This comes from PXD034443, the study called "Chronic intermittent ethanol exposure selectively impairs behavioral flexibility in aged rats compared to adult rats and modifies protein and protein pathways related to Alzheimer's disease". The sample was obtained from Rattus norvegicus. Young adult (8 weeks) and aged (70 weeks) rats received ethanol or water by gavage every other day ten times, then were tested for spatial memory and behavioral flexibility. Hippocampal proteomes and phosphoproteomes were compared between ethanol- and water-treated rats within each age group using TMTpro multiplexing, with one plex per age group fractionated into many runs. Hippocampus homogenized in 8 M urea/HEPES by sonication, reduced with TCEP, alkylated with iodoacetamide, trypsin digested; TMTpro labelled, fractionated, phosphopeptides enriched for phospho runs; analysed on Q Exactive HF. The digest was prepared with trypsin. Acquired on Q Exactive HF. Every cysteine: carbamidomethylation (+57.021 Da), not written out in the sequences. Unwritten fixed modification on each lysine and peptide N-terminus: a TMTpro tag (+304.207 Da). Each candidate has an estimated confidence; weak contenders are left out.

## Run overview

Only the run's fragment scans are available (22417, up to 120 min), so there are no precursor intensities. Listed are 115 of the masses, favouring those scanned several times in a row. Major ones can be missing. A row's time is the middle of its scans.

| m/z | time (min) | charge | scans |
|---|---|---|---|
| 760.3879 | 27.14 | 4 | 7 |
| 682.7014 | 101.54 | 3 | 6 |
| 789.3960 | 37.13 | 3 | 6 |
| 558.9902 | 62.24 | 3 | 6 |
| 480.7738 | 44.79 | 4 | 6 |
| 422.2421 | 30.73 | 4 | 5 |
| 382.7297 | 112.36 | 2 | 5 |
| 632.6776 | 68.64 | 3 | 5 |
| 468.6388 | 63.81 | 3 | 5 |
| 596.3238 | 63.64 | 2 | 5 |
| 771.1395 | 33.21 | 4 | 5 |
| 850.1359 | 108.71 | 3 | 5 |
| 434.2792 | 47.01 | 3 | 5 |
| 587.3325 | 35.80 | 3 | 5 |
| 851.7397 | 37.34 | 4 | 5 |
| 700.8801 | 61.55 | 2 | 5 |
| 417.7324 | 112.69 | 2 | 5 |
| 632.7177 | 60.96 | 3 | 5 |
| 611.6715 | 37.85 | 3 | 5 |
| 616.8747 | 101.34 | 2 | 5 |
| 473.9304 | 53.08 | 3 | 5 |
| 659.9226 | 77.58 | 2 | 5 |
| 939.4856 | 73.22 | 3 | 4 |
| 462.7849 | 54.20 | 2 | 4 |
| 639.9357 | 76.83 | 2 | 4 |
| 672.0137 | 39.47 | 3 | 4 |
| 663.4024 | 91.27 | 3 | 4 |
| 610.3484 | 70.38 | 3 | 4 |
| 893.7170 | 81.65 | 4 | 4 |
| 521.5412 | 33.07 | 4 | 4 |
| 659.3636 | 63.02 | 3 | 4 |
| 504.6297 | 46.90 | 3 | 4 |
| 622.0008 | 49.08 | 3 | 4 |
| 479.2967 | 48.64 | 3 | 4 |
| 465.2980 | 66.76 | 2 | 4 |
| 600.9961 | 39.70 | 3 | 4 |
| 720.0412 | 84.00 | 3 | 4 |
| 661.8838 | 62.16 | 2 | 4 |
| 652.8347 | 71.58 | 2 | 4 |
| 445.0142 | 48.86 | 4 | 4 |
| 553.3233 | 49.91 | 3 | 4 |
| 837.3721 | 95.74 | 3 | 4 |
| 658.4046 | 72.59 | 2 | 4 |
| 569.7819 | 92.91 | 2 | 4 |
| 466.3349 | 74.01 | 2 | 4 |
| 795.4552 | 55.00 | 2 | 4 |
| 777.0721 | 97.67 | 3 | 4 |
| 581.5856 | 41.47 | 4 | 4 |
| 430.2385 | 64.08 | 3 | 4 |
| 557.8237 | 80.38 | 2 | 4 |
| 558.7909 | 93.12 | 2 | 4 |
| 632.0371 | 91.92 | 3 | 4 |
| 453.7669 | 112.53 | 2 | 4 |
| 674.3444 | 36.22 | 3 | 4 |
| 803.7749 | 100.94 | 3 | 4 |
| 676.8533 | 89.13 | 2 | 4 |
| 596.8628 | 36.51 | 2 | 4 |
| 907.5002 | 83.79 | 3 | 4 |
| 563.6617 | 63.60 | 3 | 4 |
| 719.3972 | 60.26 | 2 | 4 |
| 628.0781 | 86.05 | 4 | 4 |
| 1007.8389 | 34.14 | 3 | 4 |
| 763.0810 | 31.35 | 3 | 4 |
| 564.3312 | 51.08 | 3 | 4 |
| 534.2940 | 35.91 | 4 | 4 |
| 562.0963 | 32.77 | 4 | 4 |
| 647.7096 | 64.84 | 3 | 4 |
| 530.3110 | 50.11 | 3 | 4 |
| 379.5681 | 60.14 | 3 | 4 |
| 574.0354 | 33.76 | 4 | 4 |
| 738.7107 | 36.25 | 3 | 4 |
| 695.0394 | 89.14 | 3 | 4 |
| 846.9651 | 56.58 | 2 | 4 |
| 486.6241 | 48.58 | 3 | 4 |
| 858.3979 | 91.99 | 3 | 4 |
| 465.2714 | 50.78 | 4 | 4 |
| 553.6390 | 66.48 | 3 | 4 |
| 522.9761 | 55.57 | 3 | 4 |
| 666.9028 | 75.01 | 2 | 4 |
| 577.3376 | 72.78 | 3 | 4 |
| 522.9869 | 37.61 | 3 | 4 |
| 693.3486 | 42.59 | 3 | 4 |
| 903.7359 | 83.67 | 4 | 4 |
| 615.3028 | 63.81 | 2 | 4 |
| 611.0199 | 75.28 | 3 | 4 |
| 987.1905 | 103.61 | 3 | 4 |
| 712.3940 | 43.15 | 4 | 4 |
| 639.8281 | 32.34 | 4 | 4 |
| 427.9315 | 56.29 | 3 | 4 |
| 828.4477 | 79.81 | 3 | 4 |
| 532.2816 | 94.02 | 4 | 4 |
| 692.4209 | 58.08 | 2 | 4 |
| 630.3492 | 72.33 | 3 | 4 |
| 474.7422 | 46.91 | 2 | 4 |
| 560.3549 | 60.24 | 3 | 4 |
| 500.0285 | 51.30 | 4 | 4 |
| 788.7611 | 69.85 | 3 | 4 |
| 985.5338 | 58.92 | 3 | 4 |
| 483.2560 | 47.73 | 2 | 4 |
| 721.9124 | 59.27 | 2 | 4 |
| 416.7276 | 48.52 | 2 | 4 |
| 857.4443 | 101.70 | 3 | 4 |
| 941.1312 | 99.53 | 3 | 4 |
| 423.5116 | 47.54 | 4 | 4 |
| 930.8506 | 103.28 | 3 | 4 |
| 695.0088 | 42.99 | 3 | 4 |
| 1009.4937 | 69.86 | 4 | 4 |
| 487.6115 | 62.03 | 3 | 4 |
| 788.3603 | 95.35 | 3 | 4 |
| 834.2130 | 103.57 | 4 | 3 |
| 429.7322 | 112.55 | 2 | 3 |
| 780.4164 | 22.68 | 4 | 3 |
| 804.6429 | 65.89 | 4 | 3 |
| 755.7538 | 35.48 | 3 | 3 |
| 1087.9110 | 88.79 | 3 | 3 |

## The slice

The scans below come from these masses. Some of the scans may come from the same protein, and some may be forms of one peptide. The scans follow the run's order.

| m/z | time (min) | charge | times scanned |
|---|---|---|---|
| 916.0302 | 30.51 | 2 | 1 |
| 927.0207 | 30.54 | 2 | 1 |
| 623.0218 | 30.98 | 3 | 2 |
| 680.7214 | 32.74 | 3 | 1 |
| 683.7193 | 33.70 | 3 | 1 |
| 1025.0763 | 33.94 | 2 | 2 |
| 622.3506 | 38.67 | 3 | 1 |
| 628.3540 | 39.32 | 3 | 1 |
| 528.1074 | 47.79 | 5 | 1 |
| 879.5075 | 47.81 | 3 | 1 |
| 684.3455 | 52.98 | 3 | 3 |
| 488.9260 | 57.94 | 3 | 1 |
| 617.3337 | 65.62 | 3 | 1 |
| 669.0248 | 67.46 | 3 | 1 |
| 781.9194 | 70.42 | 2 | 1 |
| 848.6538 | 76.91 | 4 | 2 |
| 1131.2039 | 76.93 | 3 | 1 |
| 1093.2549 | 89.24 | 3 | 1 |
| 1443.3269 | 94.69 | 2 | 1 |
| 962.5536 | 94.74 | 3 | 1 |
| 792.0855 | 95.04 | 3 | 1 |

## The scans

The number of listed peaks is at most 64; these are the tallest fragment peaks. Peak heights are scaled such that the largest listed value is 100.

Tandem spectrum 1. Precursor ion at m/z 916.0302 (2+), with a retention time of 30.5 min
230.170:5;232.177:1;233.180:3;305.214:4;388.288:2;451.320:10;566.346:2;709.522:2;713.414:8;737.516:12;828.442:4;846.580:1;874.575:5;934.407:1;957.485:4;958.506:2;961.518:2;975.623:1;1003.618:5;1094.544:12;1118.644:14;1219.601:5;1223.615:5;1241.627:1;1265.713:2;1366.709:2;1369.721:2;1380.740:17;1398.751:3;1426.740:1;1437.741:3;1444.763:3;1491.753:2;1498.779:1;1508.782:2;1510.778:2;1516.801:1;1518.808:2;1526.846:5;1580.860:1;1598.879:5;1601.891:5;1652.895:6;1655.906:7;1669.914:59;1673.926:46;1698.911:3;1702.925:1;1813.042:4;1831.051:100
Assignment: KHEDFDK - 0.99
Protein: Spectrin alpha chain, non-erythrocytic 1 (Sptan1, P16086)
Peak assignments: 451.320 -> y1 | 566.346 -> y2 | 713.414 -> y3 | 828.442 -> y4 | 957.485 -> y5 | 1094.544 -> y6 | 737.516 -> b1 | 874.575 -> b2 | 1003.618 -> b3 | 1118.644 -> b4 | 1265.713 -> b5 | 1380.740 -> b6 | 709.522 -> a1 | 846.580 -> a2 | 975.623 -> a3 | 1831.051 -> precursor | 305.214 -> intact tag

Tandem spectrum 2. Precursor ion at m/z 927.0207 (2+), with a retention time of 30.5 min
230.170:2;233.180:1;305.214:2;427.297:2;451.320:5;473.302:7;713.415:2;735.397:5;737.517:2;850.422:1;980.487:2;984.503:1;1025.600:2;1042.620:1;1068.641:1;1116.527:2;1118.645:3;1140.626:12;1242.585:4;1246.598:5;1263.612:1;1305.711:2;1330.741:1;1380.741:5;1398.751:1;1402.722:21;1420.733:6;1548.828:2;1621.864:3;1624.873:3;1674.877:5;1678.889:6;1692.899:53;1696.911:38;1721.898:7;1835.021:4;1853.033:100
Assignment: KHEDFDK + a sodium ion in place of a proton (+21.982 Da) (site open) - 0.40
Protein: Spectrin alpha chain, non-erythrocytic 1 (Sptan1, P16086), if the peptide is right
Peak assignments: 451.320 -> y1 | 713.415 -> y3 | 850.422 -> y4 | 1116.527 -> y6 | 737.517 -> b1 | 1140.626 -> b4 | 1402.722 -> b6 | 1853.033 -> precursor | 305.214 -> intact tag

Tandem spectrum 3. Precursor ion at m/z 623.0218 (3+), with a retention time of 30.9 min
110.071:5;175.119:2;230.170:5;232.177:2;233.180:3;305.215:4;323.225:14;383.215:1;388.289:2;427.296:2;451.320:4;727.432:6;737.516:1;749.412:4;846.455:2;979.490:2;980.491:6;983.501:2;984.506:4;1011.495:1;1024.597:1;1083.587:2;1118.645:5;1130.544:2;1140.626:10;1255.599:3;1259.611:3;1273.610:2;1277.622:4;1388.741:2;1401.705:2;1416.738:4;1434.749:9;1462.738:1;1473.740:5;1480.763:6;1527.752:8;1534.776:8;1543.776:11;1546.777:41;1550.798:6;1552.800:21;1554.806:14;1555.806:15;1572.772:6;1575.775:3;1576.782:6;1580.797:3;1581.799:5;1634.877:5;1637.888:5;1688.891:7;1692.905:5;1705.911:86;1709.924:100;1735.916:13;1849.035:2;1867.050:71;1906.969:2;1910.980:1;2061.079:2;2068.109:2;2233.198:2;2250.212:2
Assignment: not identified

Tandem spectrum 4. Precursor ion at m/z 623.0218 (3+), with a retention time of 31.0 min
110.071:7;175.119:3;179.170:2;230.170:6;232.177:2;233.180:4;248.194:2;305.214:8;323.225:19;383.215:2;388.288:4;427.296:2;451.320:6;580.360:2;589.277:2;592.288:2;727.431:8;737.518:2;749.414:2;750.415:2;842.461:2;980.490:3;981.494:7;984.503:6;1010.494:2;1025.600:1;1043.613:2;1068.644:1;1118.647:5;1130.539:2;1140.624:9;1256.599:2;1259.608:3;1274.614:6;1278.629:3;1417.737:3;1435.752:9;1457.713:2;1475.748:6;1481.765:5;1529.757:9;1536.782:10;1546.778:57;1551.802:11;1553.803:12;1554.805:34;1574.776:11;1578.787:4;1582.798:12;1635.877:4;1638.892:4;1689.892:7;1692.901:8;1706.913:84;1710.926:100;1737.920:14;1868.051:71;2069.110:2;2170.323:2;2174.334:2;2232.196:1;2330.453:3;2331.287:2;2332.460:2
Assignment: KHEDFEK and a sodium ion in place of a proton (+21.982 Da), position not fixed by the fragments - 0.40
Protein: Spectrin alpha chain, non-erythrocytic 1 (Sptan1, P16086), if the peptide is right
Peak assignments: 451.320 -> y1 | 580.360 -> y2 | 727.431 -> y3 | 842.461 -> y4 | 1130.539 -> y6 | 737.518 -> b1 | 1025.600 -> b3 | 1140.624 -> b4 | 110.071 -> H immonium | 305.214 -> intact tag

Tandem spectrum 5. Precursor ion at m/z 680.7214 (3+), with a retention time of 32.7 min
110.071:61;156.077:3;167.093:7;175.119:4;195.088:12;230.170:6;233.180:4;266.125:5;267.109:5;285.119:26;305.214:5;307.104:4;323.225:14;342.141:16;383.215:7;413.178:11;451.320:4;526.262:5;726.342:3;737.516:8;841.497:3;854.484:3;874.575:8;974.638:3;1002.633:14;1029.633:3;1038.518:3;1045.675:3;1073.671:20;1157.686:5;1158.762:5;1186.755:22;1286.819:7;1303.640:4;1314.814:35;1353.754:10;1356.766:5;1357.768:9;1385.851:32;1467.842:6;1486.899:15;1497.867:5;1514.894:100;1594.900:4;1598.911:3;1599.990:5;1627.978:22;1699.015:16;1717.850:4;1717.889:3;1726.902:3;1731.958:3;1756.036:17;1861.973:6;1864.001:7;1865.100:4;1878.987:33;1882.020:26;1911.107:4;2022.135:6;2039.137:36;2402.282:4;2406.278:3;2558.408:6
Assignment: KHQALQAEIAGHE - 0.99
Protein: Spectrin alpha chain, non-erythrocytic 1 (Sptan1, P16086)
Peak assignments: 285.119 -> y2 | 342.141 -> y3 | 413.178 -> y4 | 526.262 -> y5 | 726.342 -> y7 | 1038.518 -> y10 | 1303.640 -> y12 | 737.516 -> b1 | 874.575 -> b2 | 1002.633 -> b3 | 1073.671 -> b4 | 1186.755 -> b5 | 1314.814 -> b6 | 1385.851 -> b7 | 1514.894 -> b8 | 1627.978 -> b9 | 1699.015 -> b10 | 1756.036 -> b11 | 267.109 -> y2-H2O | 1497.867 -> b8-NH3 | 841.497 -> b10-NH3²⁺ | 974.638 -> a3 | 1045.675 -> a4 | 1158.762 -> a5 | 1286.819 -> a6 | 1486.899 -> a8 | 1599.990 -> a9 | 167.093 -> int. GH-CO | 195.088 -> int. GH | 266.125 -> int. HQ | 110.071 -> H immonium | 305.214 -> intact tag

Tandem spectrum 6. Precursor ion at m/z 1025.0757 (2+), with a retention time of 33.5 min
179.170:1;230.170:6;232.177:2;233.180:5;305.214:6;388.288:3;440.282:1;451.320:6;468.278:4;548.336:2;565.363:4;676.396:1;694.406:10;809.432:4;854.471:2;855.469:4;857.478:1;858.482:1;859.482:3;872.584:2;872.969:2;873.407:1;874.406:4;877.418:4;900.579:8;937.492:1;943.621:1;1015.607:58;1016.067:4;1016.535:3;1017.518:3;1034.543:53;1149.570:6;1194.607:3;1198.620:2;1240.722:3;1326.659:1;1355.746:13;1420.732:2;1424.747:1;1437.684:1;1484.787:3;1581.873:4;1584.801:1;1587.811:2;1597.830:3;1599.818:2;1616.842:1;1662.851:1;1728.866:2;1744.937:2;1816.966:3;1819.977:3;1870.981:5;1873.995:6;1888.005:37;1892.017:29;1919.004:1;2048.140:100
Assignment: YKDPQDENK - 0.99
Protein: DCN1-like protein (Dcun1d1, A0A8I5ZYZ4)
Peak assignments: 451.320 -> y1 | 565.363 -> y2 | 694.406 -> y3 | 809.432 -> y4 | 937.492 -> y5 | 1034.543 -> y6 | 1149.570 -> y7 | 1581.873 -> y8 | 468.278 -> b1 | 900.579 -> b2 | 1015.607 -> b3 | 1240.722 -> b5 | 1355.746 -> b6 | 1484.787 -> b7 | 548.336 -> y2-NH3 | 676.396 -> y3-H2O | 1016.535 -> y6-H2O | 1017.518 -> y6-NH3 | 440.282 -> a1 | 872.584 -> a2 | 1016.067 -> precursor-H2O²⁺ | 305.214 -> intact tag

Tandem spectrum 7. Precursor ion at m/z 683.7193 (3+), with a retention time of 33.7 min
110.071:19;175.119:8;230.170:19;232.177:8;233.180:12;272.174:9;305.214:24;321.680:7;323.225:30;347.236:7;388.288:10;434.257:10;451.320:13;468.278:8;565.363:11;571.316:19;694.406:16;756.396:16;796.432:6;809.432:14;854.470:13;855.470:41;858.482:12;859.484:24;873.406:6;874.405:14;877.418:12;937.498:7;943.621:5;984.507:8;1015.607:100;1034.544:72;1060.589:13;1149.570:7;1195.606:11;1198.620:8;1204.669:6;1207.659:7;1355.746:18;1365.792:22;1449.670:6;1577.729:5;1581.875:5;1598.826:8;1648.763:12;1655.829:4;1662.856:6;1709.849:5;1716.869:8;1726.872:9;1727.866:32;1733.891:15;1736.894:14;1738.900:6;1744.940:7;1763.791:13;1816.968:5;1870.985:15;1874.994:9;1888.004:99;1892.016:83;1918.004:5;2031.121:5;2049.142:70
The same neutral mass as scan 6, at another charge and at about the same time. The peaks in common include scan 6's y1, y2, y3, y4, y5, y6, y7 and y8.
Assignment: YKDPQDENK - 0.99
Protein: DCN1-like protein (Dcun1d1, A0A8I5ZYZ4)
Peak assignments: 451.320 -> y1 | 565.363 -> y2 | 694.406 -> y3 | 809.432 -> y4 | 937.498 -> y5 | 1034.544 -> y6 | 1149.570 -> y7 | 1581.875 -> y8 | 468.278 -> b1 | 1015.607 -> b3 | 1355.746 -> b6 | 1598.826 -> b8 | 2049.142 -> precursor | 305.214 -> intact tag

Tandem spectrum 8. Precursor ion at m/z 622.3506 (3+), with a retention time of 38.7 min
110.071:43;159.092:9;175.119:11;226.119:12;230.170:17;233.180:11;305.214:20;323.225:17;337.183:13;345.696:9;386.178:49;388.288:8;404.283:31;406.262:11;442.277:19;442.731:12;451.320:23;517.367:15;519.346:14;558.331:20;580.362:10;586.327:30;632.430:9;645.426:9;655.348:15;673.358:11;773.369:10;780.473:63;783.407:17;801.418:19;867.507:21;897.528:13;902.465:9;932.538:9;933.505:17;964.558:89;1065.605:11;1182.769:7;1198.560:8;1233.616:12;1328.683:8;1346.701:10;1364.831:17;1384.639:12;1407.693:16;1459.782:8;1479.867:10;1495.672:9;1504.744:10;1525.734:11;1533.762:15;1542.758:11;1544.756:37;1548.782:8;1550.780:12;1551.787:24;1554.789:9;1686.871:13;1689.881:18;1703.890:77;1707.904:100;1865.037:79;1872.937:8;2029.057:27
Assignment: TIINADKDGD[-18.0106]GR - 0.40
Protein: Calcineurin subunit B type 1 (Ppp3r1, P63100), if the peptide is right
Peak assignments: 175.119 -> y1 | 386.178 -> y4 | 933.505 -> y6 | 1233.616 -> y9 | 1346.701 -> y10 | 1459.782 -> y11 | 406.262 -> b1 | 519.346 -> b2 | 632.430 -> b3 | 932.538 -> b6 | 1364.831 -> b7 | 1479.867 -> b8 | 1328.683 -> y10-H2O | 1865.037 -> precursor | 305.214 -> intact tag

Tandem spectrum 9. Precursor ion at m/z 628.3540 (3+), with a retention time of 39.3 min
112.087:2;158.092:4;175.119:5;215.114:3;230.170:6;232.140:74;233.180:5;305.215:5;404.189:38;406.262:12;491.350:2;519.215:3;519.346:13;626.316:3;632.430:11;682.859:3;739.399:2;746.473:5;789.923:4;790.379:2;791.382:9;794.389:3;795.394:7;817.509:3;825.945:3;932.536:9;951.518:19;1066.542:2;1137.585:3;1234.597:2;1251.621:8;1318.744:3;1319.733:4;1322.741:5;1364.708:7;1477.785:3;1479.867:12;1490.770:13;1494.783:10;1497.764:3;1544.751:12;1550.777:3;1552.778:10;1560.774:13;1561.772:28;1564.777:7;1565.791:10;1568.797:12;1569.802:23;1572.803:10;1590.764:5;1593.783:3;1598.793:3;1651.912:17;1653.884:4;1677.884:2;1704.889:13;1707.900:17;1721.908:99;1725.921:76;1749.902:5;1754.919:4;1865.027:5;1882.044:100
Assignment: TIINADKDGDGR - 0.99
Protein: Calcineurin subunit B type 1 (Ppp3r1, P63100)
Peak assignments: 175.119 -> y1 | 232.140 -> y2 | 404.189 -> y4 | 519.215 -> y5 | 951.518 -> y6 | 1066.542 -> y7 | 1137.585 -> y8 | 1251.621 -> y9 | 626.316 -> y9²⁺ | 1364.708 -> y10 | 682.859 -> y10²⁺ | 1477.785 -> y11 | 739.399 -> y11²⁺ | 406.262 -> b1 | 519.346 -> b2 | 632.430 -> b3 | 746.473 -> b4 | 817.509 -> b5 | 932.536 -> b6 | 1479.867 -> b8 | 1651.912 -> b10 | 158.092 -> y1-NH3 | 215.114 -> y2-NH3 | 1234.597 -> y9-NH3 | 491.350 -> a2 | 112.087 -> R-NH3 immonium | 305.215 -> intact tag

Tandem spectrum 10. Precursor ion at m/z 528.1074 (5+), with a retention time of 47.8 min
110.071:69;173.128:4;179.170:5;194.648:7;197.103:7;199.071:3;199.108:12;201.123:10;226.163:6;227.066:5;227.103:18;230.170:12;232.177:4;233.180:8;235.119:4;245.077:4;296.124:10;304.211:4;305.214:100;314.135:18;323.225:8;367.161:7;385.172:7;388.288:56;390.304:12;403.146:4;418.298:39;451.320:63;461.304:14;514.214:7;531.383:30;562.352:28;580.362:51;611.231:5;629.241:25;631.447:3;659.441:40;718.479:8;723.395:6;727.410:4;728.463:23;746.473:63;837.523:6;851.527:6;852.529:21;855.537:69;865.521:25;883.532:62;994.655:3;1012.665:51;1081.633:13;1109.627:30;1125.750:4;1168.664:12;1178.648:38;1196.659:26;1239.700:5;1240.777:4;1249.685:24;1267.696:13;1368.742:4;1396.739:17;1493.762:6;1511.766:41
Assignment: LIQSHPESAEDLKEK - 0.99
Protein: Spectrin alpha chain, non-erythrocytic 1 (Sptan1, P16086)
Peak assignments: 451.320 -> y1 | 226.163 -> y1²⁺ | 580.362 -> y2 | 1012.665 -> y3 | 1125.750 -> y4 | 1240.777 -> y5 | 418.298 -> b1 | 531.383 -> b2 | 659.441 -> b3 | 746.473 -> b4 | 883.532 -> b5 | 1109.627 -> b7 | 1196.659 -> b8 | 1267.696 -> b9 | 1396.739 -> b10 | 1511.766 -> b11 | 562.352 -> y2-H2O | 994.655 -> y3-H2O | 728.463 -> b4-H2O | 865.521 -> b5-H2O | 1178.648 -> b8-H2O | 1249.685 -> b9-H2O | 1493.762 -> b11-H2O | 390.304 -> a1 | 631.447 -> a3 | 718.479 -> a4 | 855.537 -> a5 | 1081.633 -> a7 | 1168.664 -> a8 | 1239.700 -> a9 | 1368.742 -> a10 | 199.108 -> int. PE-CO | 227.066 -> int. ED-H2O | 227.103 -> int. PE | 235.119 -> int. HP | 245.077 -> int. ED | 296.124 -> int. PES-H2O | 314.135 -> int. PES | 385.172 -> int. PESA | 403.146 -> int. SAED | 514.214 -> int. PESAE | 629.241 -> int. PESAED | 110.071 -> H immonium | 305.214 -> intact tag

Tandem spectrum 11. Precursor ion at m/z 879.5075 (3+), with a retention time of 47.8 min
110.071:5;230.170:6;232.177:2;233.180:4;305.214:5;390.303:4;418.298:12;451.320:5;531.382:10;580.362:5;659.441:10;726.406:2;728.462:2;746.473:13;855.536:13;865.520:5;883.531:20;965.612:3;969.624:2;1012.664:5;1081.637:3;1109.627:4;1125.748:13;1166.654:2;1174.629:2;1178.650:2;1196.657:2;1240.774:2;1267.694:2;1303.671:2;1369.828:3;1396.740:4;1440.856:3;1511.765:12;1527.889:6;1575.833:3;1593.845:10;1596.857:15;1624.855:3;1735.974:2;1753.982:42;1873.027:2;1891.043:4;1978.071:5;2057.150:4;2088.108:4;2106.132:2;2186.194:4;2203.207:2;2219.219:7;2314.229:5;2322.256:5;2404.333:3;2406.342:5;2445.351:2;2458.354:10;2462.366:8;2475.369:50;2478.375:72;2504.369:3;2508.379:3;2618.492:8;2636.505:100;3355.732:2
Same neutral mass as scan 10, in a different charge state and at about the same time. The peaks in common include that scan's b9, b10, b11, y1, y2, y3, y4 and y5.
Assignment: LIQSHPESAEDLKEK - 0.99
Protein: Spectrin alpha chain, non-erythrocytic 1 (Sptan1, P16086)
Peak assignments: 451.320 -> y1 | 580.362 -> y2 | 1012.664 -> y3 | 1125.748 -> y4 | 1240.774 -> y5 | 1369.828 -> y6 | 1440.856 -> y7 | 1527.889 -> y8 | 1753.982 -> y10 | 1891.043 -> y11 | 1978.071 -> y12 | 2106.132 -> y13 | 2219.219 -> y14 | 418.298 -> b1 | 531.382 -> b2 | 659.441 -> b3 | 746.473 -> b4 | 883.531 -> b5 | 1109.627 -> b7 | 1196.657 -> b8 | 1267.694 -> b9 | 1396.740 -> b10 | 1511.765 -> b11 | 1624.855 -> b12 | 2057.150 -> b13 | 2186.194 -> b14 | 1735.974 -> y10-H2O | 1873.027 -> y11-H2O | 2088.108 -> y13-H2O | 728.462 -> b4-H2O | 865.520 -> b5-H2O | 1178.650 -> b8-H2O | 390.303 -> a1 | 855.536 -> a5 | 1081.637 -> a7 | 1596.857 -> a12 | 2636.505 -> precursor | 110.071 -> H immonium | 305.214 -> intact tag

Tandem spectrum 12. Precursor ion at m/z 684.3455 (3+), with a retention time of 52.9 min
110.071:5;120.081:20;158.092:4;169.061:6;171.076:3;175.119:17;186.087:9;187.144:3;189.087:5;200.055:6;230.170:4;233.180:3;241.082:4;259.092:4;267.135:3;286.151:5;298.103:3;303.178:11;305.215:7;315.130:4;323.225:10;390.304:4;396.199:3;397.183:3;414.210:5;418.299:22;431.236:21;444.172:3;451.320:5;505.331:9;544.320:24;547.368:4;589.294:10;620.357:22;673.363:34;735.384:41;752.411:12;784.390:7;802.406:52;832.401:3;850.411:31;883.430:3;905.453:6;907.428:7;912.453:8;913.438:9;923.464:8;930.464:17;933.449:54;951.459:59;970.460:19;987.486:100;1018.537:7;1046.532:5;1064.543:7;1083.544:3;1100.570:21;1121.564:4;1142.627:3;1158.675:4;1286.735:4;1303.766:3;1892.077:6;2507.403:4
Assignment: LSDDN[+0.9840]TIGQEEIQQR - 0.99
Protein: Spectrin alpha chain, non-erythrocytic 1 (Sptan1, P16086)
Peak assignments: 175.119 -> y1 | 303.178 -> y2 | 431.236 -> y3 | 544.320 -> y4 | 673.363 -> y5 | 802.406 -> y6 | 930.464 -> y7 | 987.486 -> y8 | 1100.570 -> y9 | 418.299 -> b1 | 505.331 -> b2 | 620.357 -> b3 | 735.384 -> b4 | 850.411 -> b5 | 951.459 -> b6 | 1064.543 -> b7 | 1121.564 -> b8 | 158.092 -> y1-NH3 | 286.151 -> y2-NH3 | 414.210 -> y3-NH3 | 784.390 -> y6-H2O | 912.453 -> y7-H2O | 913.438 -> y7-NH3 | 970.460 -> y8-NH3 | 1083.544 -> y9-NH3 | 832.401 -> b5-H2O | 933.449 -> b6-H2O | 1046.532 -> b7-H2O | 390.304 -> a1 | 923.464 -> a6 | 186.087 -> int. GQ | 241.082 -> int. EE-H2O | 259.092 -> int. EE | 315.130 -> int. GQE | 444.172 -> int. GQEE | 305.215 -> intact tag

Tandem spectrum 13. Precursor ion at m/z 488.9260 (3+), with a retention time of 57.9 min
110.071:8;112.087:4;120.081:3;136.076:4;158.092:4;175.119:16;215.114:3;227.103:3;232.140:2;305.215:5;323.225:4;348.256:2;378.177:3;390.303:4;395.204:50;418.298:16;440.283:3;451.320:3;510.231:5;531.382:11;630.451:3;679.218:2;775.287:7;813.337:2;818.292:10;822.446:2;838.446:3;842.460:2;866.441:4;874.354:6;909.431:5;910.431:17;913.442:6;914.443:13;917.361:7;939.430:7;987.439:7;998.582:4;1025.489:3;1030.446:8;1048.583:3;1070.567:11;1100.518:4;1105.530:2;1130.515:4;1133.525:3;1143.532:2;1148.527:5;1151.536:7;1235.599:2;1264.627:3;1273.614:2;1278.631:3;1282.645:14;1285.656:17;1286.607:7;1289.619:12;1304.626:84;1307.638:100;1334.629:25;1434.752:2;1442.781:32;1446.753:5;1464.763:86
Assignment: LLVSSEDYGR, carrying a sodium ion in place of a proton (+21.982 Da) at an undetermined site - 0.90
Protein: Spectrin alpha chain, non-erythrocytic 1 (Sptan1, P16086)
Peak assignments: 175.119 -> y1 | 232.140 -> y2 | 395.204 -> y3 | 510.231 -> y4 | 418.298 -> b1 | 531.382 -> b2 | 630.451 -> b3 | 1070.567 -> b7 | 158.092 -> y1-NH3 | 215.114 -> y2-NH3 | 378.177 -> y3-NH3 | 818.292 -> y7-NH3 | 917.361 -> y8-NH3 | 1030.446 -> y9-NH3 | 390.303 -> a1 | 1464.763 -> precursor | 112.087 -> R-NH3 immonium | 136.076 -> Y immonium | 305.215 -> intact tag

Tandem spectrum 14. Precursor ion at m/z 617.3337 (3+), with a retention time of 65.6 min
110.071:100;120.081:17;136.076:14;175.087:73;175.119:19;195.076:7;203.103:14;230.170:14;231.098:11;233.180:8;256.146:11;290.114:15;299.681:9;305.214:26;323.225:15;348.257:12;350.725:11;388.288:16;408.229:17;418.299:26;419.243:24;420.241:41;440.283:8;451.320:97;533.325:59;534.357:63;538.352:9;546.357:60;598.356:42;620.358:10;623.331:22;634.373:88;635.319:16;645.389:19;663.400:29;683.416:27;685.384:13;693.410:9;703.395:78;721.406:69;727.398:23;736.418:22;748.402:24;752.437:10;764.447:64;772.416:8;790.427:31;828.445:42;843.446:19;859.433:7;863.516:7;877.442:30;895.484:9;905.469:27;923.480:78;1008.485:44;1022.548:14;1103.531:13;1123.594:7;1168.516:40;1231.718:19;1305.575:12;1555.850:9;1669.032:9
Assignment: DLTSW[+15.9949]VTEM[+15.9949]K - 0.90
Protein: Spectrin alpha chain, non-erythrocytic 1 (Sptan1, P16086)
Peak assignments: 451.320 -> y1 | 598.356 -> y2 | 299.681 -> y2²⁺ | 727.398 -> y3 | 828.445 -> y4 | 420.241 -> b1 | 533.325 -> b2 | 634.373 -> b3 | 721.406 -> b4 | 923.480 -> b5 | 1022.548 -> b6 | 1123.594 -> b7 | 534.357 -> y2-CH4SO | 663.400 -> y3-CH4SO | 764.447 -> y4-CH4SO | 863.516 -> y5-CH4SO | 703.395 -> b4-H2O | 905.469 -> b5-H2O | 693.410 -> a4 | 895.484 -> a5 | 305.214 -> intact tag

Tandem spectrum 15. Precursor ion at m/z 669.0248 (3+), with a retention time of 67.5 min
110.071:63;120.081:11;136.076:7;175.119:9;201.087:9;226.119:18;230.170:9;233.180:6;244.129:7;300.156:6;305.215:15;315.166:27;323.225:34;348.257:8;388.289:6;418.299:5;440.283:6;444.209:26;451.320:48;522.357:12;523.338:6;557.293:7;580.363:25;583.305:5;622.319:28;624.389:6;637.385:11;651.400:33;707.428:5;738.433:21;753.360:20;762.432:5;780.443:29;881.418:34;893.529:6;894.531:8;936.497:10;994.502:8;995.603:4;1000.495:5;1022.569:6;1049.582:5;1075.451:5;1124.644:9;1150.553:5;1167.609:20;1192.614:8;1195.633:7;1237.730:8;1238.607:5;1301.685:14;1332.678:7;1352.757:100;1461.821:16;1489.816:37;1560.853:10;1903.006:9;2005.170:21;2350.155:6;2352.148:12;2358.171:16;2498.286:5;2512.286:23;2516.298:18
Assignment: MGEMQLSSVTDAK - 0.99
Protein: TIAM Rac1 associated GEF 1 (Tiam1, A0ABK0LCY7)
Peak assignments: 451.320 -> y1 | 522.357 -> y2 | 637.385 -> y3 | 738.433 -> y4 | 1124.644 -> y8 | 622.319 -> b3 | 753.360 -> b4 | 881.418 -> b5 | 994.502 -> b6 | 1150.553 -> b8-H2O | 305.215 -> intact tag

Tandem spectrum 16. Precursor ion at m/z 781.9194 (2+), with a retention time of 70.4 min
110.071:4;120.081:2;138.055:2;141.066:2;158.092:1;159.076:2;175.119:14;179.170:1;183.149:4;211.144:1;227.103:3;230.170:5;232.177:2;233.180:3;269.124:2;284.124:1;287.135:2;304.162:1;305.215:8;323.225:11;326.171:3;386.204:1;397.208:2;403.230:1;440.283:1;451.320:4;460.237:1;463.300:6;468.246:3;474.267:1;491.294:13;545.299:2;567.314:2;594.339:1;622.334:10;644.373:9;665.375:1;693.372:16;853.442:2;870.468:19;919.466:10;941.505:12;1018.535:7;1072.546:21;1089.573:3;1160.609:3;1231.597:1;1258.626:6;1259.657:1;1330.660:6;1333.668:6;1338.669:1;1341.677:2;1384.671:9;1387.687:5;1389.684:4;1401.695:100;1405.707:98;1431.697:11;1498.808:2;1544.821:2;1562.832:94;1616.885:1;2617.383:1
Assignment: WMAPEVAAVER - 0.99
Protein: Mitogen-activated protein kinase kinase kinase kinase 3 (Map4k3, Q924I2)
Peak assignments: 175.119 -> y1 | 304.162 -> y2 | 403.230 -> y3 | 474.267 -> y4 | 545.299 -> y5 | 644.373 -> y6 | 870.468 -> y8 | 941.505 -> y9 | 1072.546 -> y10 | 491.294 -> b1 | 622.334 -> b2 | 693.372 -> b3 | 919.466 -> b5 | 1018.535 -> b6 | 1089.573 -> b7 | 1160.609 -> b8 | 158.092 -> y1-NH3 | 287.135 -> y2-NH3 | 386.204 -> y3-NH3 | 853.442 -> y8-NH3 | 463.300 -> a1 | 594.339 -> a2 | 665.375 -> a3 | 1562.832 -> precursor | 326.171 -> int. PEV | 397.208 -> int. APEV | 468.246 -> int. PEVAA | 567.314 -> int. PEVAAV | 305.215 -> intact tag

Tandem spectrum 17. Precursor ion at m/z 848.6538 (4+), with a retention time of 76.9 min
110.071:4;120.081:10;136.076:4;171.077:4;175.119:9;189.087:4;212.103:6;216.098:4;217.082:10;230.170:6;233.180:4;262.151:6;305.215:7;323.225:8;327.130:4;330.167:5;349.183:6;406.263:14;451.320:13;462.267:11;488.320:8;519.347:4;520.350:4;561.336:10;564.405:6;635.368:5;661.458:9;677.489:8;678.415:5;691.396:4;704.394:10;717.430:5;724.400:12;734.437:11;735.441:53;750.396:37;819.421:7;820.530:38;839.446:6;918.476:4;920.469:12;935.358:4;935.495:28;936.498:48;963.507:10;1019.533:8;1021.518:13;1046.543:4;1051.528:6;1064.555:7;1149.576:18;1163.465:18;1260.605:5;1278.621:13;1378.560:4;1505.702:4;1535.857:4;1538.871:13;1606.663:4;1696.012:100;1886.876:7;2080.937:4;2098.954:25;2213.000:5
Assignment: TTQDVNTGEGSEFADSGIEGATTDTDLLSR - 0.90
Protein: TIAM Rac1 associated GEF 1 (Tiam1, A0ABK0LCY7)
Peak assignments: 175.119 -> y1 | 262.151 -> y2 | 488.320 -> y4 | 704.394 -> y6 | 819.421 -> y7 | 920.469 -> y8 | 1021.518 -> y9 | 1149.576 -> y11 | 1278.621 -> y12 | 406.263 -> b1 | 635.368 -> b3 | 750.396 -> b4 | 963.507 -> b6 | 1064.555 -> b7 | 1260.605 -> y12-H2O | 1046.543 -> b7-H2O | 1505.702 -> b12-H2O | 330.167 -> int. TDL | 120.081 -> F immonium | 305.215 -> intact tag

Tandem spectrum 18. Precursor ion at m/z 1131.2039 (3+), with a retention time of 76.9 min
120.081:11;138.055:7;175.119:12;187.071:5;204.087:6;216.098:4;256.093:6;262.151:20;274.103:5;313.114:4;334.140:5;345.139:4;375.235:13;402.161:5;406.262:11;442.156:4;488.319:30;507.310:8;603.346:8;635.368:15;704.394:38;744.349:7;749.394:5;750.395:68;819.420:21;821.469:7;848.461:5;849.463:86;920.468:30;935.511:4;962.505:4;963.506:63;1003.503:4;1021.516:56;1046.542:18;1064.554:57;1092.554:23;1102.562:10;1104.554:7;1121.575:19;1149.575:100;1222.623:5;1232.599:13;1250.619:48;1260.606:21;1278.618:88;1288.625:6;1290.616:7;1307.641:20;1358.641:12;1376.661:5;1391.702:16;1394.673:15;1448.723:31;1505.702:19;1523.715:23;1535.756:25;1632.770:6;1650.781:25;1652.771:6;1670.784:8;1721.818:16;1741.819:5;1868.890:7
The same neutral mass as scan 17, at another charge and at about the same time. Recurring here: that scan's y2, y4, y6, y7, y8, y9, y11 and y12.
Assignment: TTQDVNTGEGSEFADSGIEGATTDTDLLSR - 0.99
Protein: TIAM Rac1 associated GEF 1 (Tiam1, A0ABK0LCY7)
Peak assignments: 175.119 -> y1 | 262.151 -> y2 | 375.235 -> y3 | 488.319 -> y4 | 603.346 -> y5 | 704.394 -> y6 | 819.420 -> y7 | 920.468 -> y8 | 1021.516 -> y9 | 1092.554 -> y10 | 1149.575 -> y11 | 1278.618 -> y12 | 1391.702 -> y13 | 1448.723 -> y14 | 1535.756 -> y15 | 1650.781 -> y16 | 1721.818 -> y17 | 1868.890 -> y18 | 406.262 -> b1 | 507.310 -> b2 | 635.368 -> b3 | 750.395 -> b4 | 849.463 -> b5 | 963.506 -> b6 | 1064.554 -> b7 | 1121.575 -> b8 | 1250.619 -> b9 | 1307.641 -> b10 | 1394.673 -> b11 | 1523.715 -> b12 | 1670.784 -> b13 | 1741.819 -> b14 | 1003.503 -> y9-H2O | 1260.606 -> y12-H2O | 1632.770 -> y16-H2O | 1046.542 -> b7-H2O | 1104.554 -> b8-NH3 | 1232.599 -> b9-H2O | 1290.616 -> b10-NH3 | 1376.661 -> b11-H2O | 1505.702 -> b12-H2O | 1652.771 -> b13-H2O | 821.469 -> a5 | 935.511 -> a6 | 1222.623 -> a9 | 187.071 -> int. GE | 216.098 -> int. NT | 256.093 -> int. EGS-H2O | 274.103 -> int. EGS | 334.140 -> int. FAD | 345.139 -> int. TQD | 402.161 -> int. NTGE | 120.081 -> F immonium

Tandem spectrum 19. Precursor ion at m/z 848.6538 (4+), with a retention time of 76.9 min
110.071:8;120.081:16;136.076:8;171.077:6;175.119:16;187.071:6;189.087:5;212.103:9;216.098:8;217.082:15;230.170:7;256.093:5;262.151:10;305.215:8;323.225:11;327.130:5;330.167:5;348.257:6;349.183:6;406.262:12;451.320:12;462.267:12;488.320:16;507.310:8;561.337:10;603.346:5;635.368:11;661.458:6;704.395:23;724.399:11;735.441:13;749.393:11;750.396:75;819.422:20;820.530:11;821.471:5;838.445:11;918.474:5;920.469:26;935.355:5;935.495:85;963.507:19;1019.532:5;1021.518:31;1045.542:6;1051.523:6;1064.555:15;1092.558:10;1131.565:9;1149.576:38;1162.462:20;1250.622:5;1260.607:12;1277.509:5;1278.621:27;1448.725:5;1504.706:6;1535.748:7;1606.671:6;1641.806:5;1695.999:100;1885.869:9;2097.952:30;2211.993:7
Same precursor as scan 17 and at about the same time. The peaks in common include scan 17's y2, y4, y6, y7, y8, y9, y11 and y12.
Assignment: TTQDVNTGEGSEFADSGIEGATTDTDLLSR - 0.99
Protein: TIAM Rac1 associated GEF 1 (Tiam1, A0ABK0LCY7)
Peak assignments: 175.119 -> y1 | 262.151 -> y2 | 488.320 -> y4 | 603.346 -> y5 | 704.395 -> y6 | 819.422 -> y7 | 920.469 -> y8 | 1021.518 -> y9 | 1092.558 -> y10 | 1149.576 -> y11 | 1278.621 -> y12 | 1448.725 -> y14 | 1535.748 -> y15 | 406.262 -> b1 | 507.310 -> b2 | 635.368 -> b3 | 750.396 -> b4 | 963.507 -> b6 | 1064.555 -> b7 | 1250.622 -> b9 | 1131.565 -> y11-H2O | 1260.607 -> y12-H2O | 187.071 -> int. GE | 189.087 -> int. SE-CO | 216.098 -> int. NT | 217.082 -> int. SE | 330.167 -> int. TDL | 120.081 -> F immonium | 305.215 -> intact tag

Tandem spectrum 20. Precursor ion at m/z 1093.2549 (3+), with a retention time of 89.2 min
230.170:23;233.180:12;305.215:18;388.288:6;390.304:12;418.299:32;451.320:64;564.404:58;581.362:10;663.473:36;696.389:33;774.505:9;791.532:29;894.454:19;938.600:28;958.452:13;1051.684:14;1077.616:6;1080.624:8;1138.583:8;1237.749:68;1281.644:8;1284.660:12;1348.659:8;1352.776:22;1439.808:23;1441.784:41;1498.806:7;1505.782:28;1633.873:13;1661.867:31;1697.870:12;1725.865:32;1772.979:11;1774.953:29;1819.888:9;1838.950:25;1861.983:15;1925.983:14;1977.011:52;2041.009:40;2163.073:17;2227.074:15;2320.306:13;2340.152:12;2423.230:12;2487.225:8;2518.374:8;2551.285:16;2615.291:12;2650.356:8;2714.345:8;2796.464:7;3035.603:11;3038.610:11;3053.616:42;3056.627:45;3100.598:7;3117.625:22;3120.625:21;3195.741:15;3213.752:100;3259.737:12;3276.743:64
Assignment: IYDM[+15.9949]DKDGYISN[+0.9840]GELFQVLK - 0.99
Protein: Calcineurin subunit B type 1 (Ppp3r1, P63100)
Peak assignments: 451.320 -> y1 | 564.404 -> y2 | 663.473 -> y3 | 791.532 -> y4 | 938.600 -> y5 | 1051.684 -> y6 | 1237.749 -> y8 | 1352.776 -> y9 | 1439.808 -> y10 | 1772.979 -> y13 | 2320.306 -> y15 | 418.299 -> b1 | 581.362 -> b2 | 696.389 -> b3 | 958.452 -> b5 | 1505.782 -> b7 | 1725.865 -> b9 | 1838.950 -> b10 | 1925.983 -> b11 | 2041.009 -> b12 | 2227.074 -> b14 | 2340.152 -> b15 | 2487.225 -> b16 | 2615.291 -> b17 | 2714.345 -> b18 | 774.505 -> y4-NH3 | 2518.374 -> y17-CH4SO | 2796.464 -> y19-CH4SO | 894.454 -> b5-CH4SO | 1441.784 -> b7-CH4SO | 1498.806 -> b8-CH4SO | 1661.867 -> b9-CH4SO | 1774.953 -> b10-CH4SO | 1861.983 -> b11-CH4SO | 1977.011 -> b12-CH4SO | 2163.073 -> b14-CH4SO | 2423.230 -> b16-CH4SO | 2551.285 -> b17-CH4SO | 2650.356 -> b18-CH4SO | 390.304 -> a1 | 1697.870 -> a9 | 305.215 -> intact tag

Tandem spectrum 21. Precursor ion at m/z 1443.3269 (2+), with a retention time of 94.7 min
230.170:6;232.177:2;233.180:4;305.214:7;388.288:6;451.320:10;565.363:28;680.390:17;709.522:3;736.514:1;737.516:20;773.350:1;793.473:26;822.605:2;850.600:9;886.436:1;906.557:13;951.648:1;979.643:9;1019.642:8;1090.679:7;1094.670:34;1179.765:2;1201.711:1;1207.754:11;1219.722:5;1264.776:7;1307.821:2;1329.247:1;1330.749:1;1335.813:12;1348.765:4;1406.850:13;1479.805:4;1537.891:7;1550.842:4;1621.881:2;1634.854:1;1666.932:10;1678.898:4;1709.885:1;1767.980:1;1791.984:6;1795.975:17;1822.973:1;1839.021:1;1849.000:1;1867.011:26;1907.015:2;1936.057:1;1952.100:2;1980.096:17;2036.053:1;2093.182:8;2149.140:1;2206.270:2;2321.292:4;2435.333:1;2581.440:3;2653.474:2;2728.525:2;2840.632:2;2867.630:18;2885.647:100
Assignment: KIEDLGAAMEEALILDNK - 0.99
Protein: Spectrin alpha chain, non-erythrocytic 1 (Sptan1, P16086)
Peak assignments: 451.320 -> y1 | 565.363 -> y2 | 680.390 -> y3 | 793.473 -> y4 | 906.557 -> y5 | 1019.642 -> y6 | 1090.679 -> y7 | 1219.722 -> y8 | 1348.765 -> y9 | 1479.805 -> y10 | 1550.842 -> y11 | 1621.881 -> y12 | 1678.898 -> y13 | 1791.984 -> y14 | 1907.015 -> y15 | 2036.053 -> y16 | 2149.140 -> y17 | 737.516 -> b1 | 850.600 -> b2 | 979.643 -> b3 | 1094.670 -> b4 | 1207.754 -> b5 | 1264.776 -> b6 | 1335.813 -> b7 | 1406.850 -> b8 | 1537.891 -> b9 | 1666.932 -> b10 | 1795.975 -> b11 | 1867.011 -> b12 | 1980.096 -> b13 | 2093.182 -> b14 | 2206.270 -> b15 | 2321.292 -> b16 | 2435.333 -> b17 | 1201.711 -> y8-H2O | 1330.749 -> y9-H2O | 1849.000 -> b12-H2O | 709.522 -> a1 | 822.605 -> a2 | 951.648 -> a3 | 1179.765 -> a5 | 1307.821 -> a7 | 1767.980 -> a11 | 1839.021 -> a12 | 1952.100 -> a13 | 2885.647 -> precursor | 305.214 -> intact tag

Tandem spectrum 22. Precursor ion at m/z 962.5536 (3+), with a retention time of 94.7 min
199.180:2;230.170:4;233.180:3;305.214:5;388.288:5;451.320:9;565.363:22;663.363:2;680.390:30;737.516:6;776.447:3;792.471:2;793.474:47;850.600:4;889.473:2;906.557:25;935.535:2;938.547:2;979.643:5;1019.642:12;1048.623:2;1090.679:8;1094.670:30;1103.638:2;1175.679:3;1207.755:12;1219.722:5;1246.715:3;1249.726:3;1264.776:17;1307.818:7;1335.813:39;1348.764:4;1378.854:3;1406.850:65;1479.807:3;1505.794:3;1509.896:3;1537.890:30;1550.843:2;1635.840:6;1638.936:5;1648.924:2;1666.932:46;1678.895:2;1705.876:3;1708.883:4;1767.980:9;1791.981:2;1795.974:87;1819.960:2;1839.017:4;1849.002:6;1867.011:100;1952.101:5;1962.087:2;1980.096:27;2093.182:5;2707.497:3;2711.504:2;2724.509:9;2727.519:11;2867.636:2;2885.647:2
The same neutral mass as scan 21, at another charge and at about the same time. Shared peaks include scan 21's y6, y7, y8, y9, y10, y11, y13 and y14.
Assignment: KIEDLGAAMEEALILDNK - 0.99
Protein: Spectrin alpha chain, non-erythrocytic 1 (Sptan1, P16086)
Peak assignments: 451.320 -> y1 | 565.363 -> y2 | 680.390 -> y3 | 793.474 -> y4 | 906.557 -> y5 | 1019.642 -> y6 | 1090.679 -> y7 | 1219.722 -> y8 | 1348.764 -> y9 | 1479.807 -> y10 | 1550.843 -> y11 | 1678.895 -> y13 | 1791.981 -> y14 | 737.516 -> b1 | 850.600 -> b2 | 979.643 -> b3 | 1094.670 -> b4 | 1207.755 -> b5 | 1264.776 -> b6 | 1335.813 -> b7 | 1406.850 -> b8 | 1537.890 -> b9 | 1666.932 -> b10 | 1795.974 -> b11 | 1867.011 -> b12 | 1980.096 -> b13 | 2093.182 -> b14 | 1103.638 -> b15²⁺ | 663.363 -> y3-NH3 | 776.447 -> y4-NH3 | 1648.924 -> b10-H2O | 1849.002 -> b12-H2O | 1962.087 -> b13-H2O | 1307.818 -> a7 | 1378.854 -> a8 | 1509.896 -> a9 | 1638.936 -> a10 | 1767.980 -> a11 | 1839.017 -> a12 | 1952.101 -> a13 | 2885.647 -> precursor | 305.214 -> intact tag

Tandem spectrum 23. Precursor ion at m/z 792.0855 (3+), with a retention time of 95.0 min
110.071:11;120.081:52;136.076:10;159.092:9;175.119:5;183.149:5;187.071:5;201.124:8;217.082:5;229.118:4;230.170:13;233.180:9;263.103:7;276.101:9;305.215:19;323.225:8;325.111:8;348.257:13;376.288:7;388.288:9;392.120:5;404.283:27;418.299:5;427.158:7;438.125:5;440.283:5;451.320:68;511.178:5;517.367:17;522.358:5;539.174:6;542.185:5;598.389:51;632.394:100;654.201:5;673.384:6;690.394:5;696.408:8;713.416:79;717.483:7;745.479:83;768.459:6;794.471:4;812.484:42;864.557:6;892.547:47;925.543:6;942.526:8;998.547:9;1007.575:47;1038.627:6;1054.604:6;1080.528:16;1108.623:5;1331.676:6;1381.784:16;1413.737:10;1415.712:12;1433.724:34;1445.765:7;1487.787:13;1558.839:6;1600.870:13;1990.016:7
Assignment: VIDIFDTD[-18.0106]GNGEVDFK - 0.75 / VIDIFDT[-18.0106]DGNGEVDFK - 0.10
Protein: Calcineurin subunit B type 1 (Ppp3r1, P63100)
Peak assignments (best match): 451.320 -> y1 | 598.389 -> y2 | 713.416 -> y3 | 812.484 -> y4 | 998.547 -> y6 | 404.283 -> b1 | 517.367 -> b2 | 632.394 -> b3 | 745.479 -> b4 | 892.547 -> b5 | 1007.575 -> b6 | 1108.623 -> b7 | 1433.724 -> b11 | 794.471 -> y4-H2O | 1415.712 -> b11-H2O | 376.288 -> a1 | 717.483 -> a4 | 864.557 -> a5 | 187.071 -> int. GE | 201.124 -> int. ID-CO | 217.082 -> int. DT | 229.118 -> int. ID | 263.103 -> int. FD | 120.081 -> F immonium | 305.215 -> intact tag

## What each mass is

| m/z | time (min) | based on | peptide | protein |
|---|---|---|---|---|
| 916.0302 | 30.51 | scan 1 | KHEDFDK | Sptan1 |
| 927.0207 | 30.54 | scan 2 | KHEDFDK, carrying a sodium ion in place of a proton (+21.982 Da) at an undetermined site (only a guess) | Sptan1, if the peptide is right |
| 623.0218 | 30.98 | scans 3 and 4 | KHEDFEK with a sodium ion in place of a proton (+21.982 Da); the site is not settled (only a guess) | Sptan1, if the peptide is right |
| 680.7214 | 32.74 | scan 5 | KHQALQAEIAGHE | Sptan1 |
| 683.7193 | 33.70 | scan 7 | YKDPQDENK | Dcun1d1 |
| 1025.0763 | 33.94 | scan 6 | YKDPQDENK | Dcun1d1 |
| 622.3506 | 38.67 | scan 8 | TIINADKDGD[-18.0106]GR (only a guess) | Ppp3r1, if the peptide is right |
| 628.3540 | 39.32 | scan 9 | TIINADKDGDGR | Ppp3r1 |
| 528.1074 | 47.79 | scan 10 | LIQSHPESAEDLKEK | Sptan1 |
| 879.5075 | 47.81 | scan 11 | LIQSHPESAEDLKEK | Sptan1 |
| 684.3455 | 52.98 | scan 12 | LSDDN[+0.9840]TIGQEEIQQR | Sptan1 |
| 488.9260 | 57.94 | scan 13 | LLVSSEDYGR with a sodium ion in place of a proton (+21.982 Da) (unlocalised) | Sptan1 |
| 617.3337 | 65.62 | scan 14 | DLTSW[+15.9949]VTEM[+15.9949]K | Sptan1 |
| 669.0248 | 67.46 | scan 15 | MGEMQLSSVTDAK | Tiam1 |
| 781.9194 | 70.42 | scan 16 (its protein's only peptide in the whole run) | WMAPEVAAVER | Map4k3 (rests on one peptide) |
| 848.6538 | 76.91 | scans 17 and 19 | TTQDVNTGEGSEFADSGIEGATTDTDLLSR | Tiam1 |
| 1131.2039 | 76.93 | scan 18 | TTQDVNTGEGSEFADSGIEGATTDTDLLSR | Tiam1 |
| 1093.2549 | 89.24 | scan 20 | IYDM[+15.9949]DKDGYISN[+0.9840]GELFQVLK | Ppp3r1 |
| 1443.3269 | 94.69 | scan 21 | KIEDLGAAMEEALILDNK | Sptan1 |
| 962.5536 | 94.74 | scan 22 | KIEDLGAAMEEALILDNK | Sptan1 |
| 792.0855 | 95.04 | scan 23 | VIDIFDTD[-18.0106]GNGEVDFK (site uncertain) | Ppp3r1 |

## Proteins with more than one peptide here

- Scans 1, 5, 10, 11, 12, 13, 14, 21 and 22: 7 peptides of Spectrin alpha chain, non-erythrocytic 1 (Sptan1, P16086). These scans cover residues 372-381, 825-837, 1299-1313, 1486-1492, 1785-1794, 1830-1844 and 2264-2281 of its 2472 residues. Scans 2 and 4 may belong here too.
- Scans 9, 20 and 23: 3 peptides of Calcineurin subunit B type 1 (Ppp3r1, P63100). These scans cover residues 58-73, 98-117 and 136-147 of its 170 residues. Scan 8 may belong here too.
- Scans 15, 17, 18 and 19: 2 peptides of TIAM Rac1 associated GEF 1 (Tiam1, A0ABK0LCY7). These scans cover residues 337-366 and 601-613 of its 1609 residues.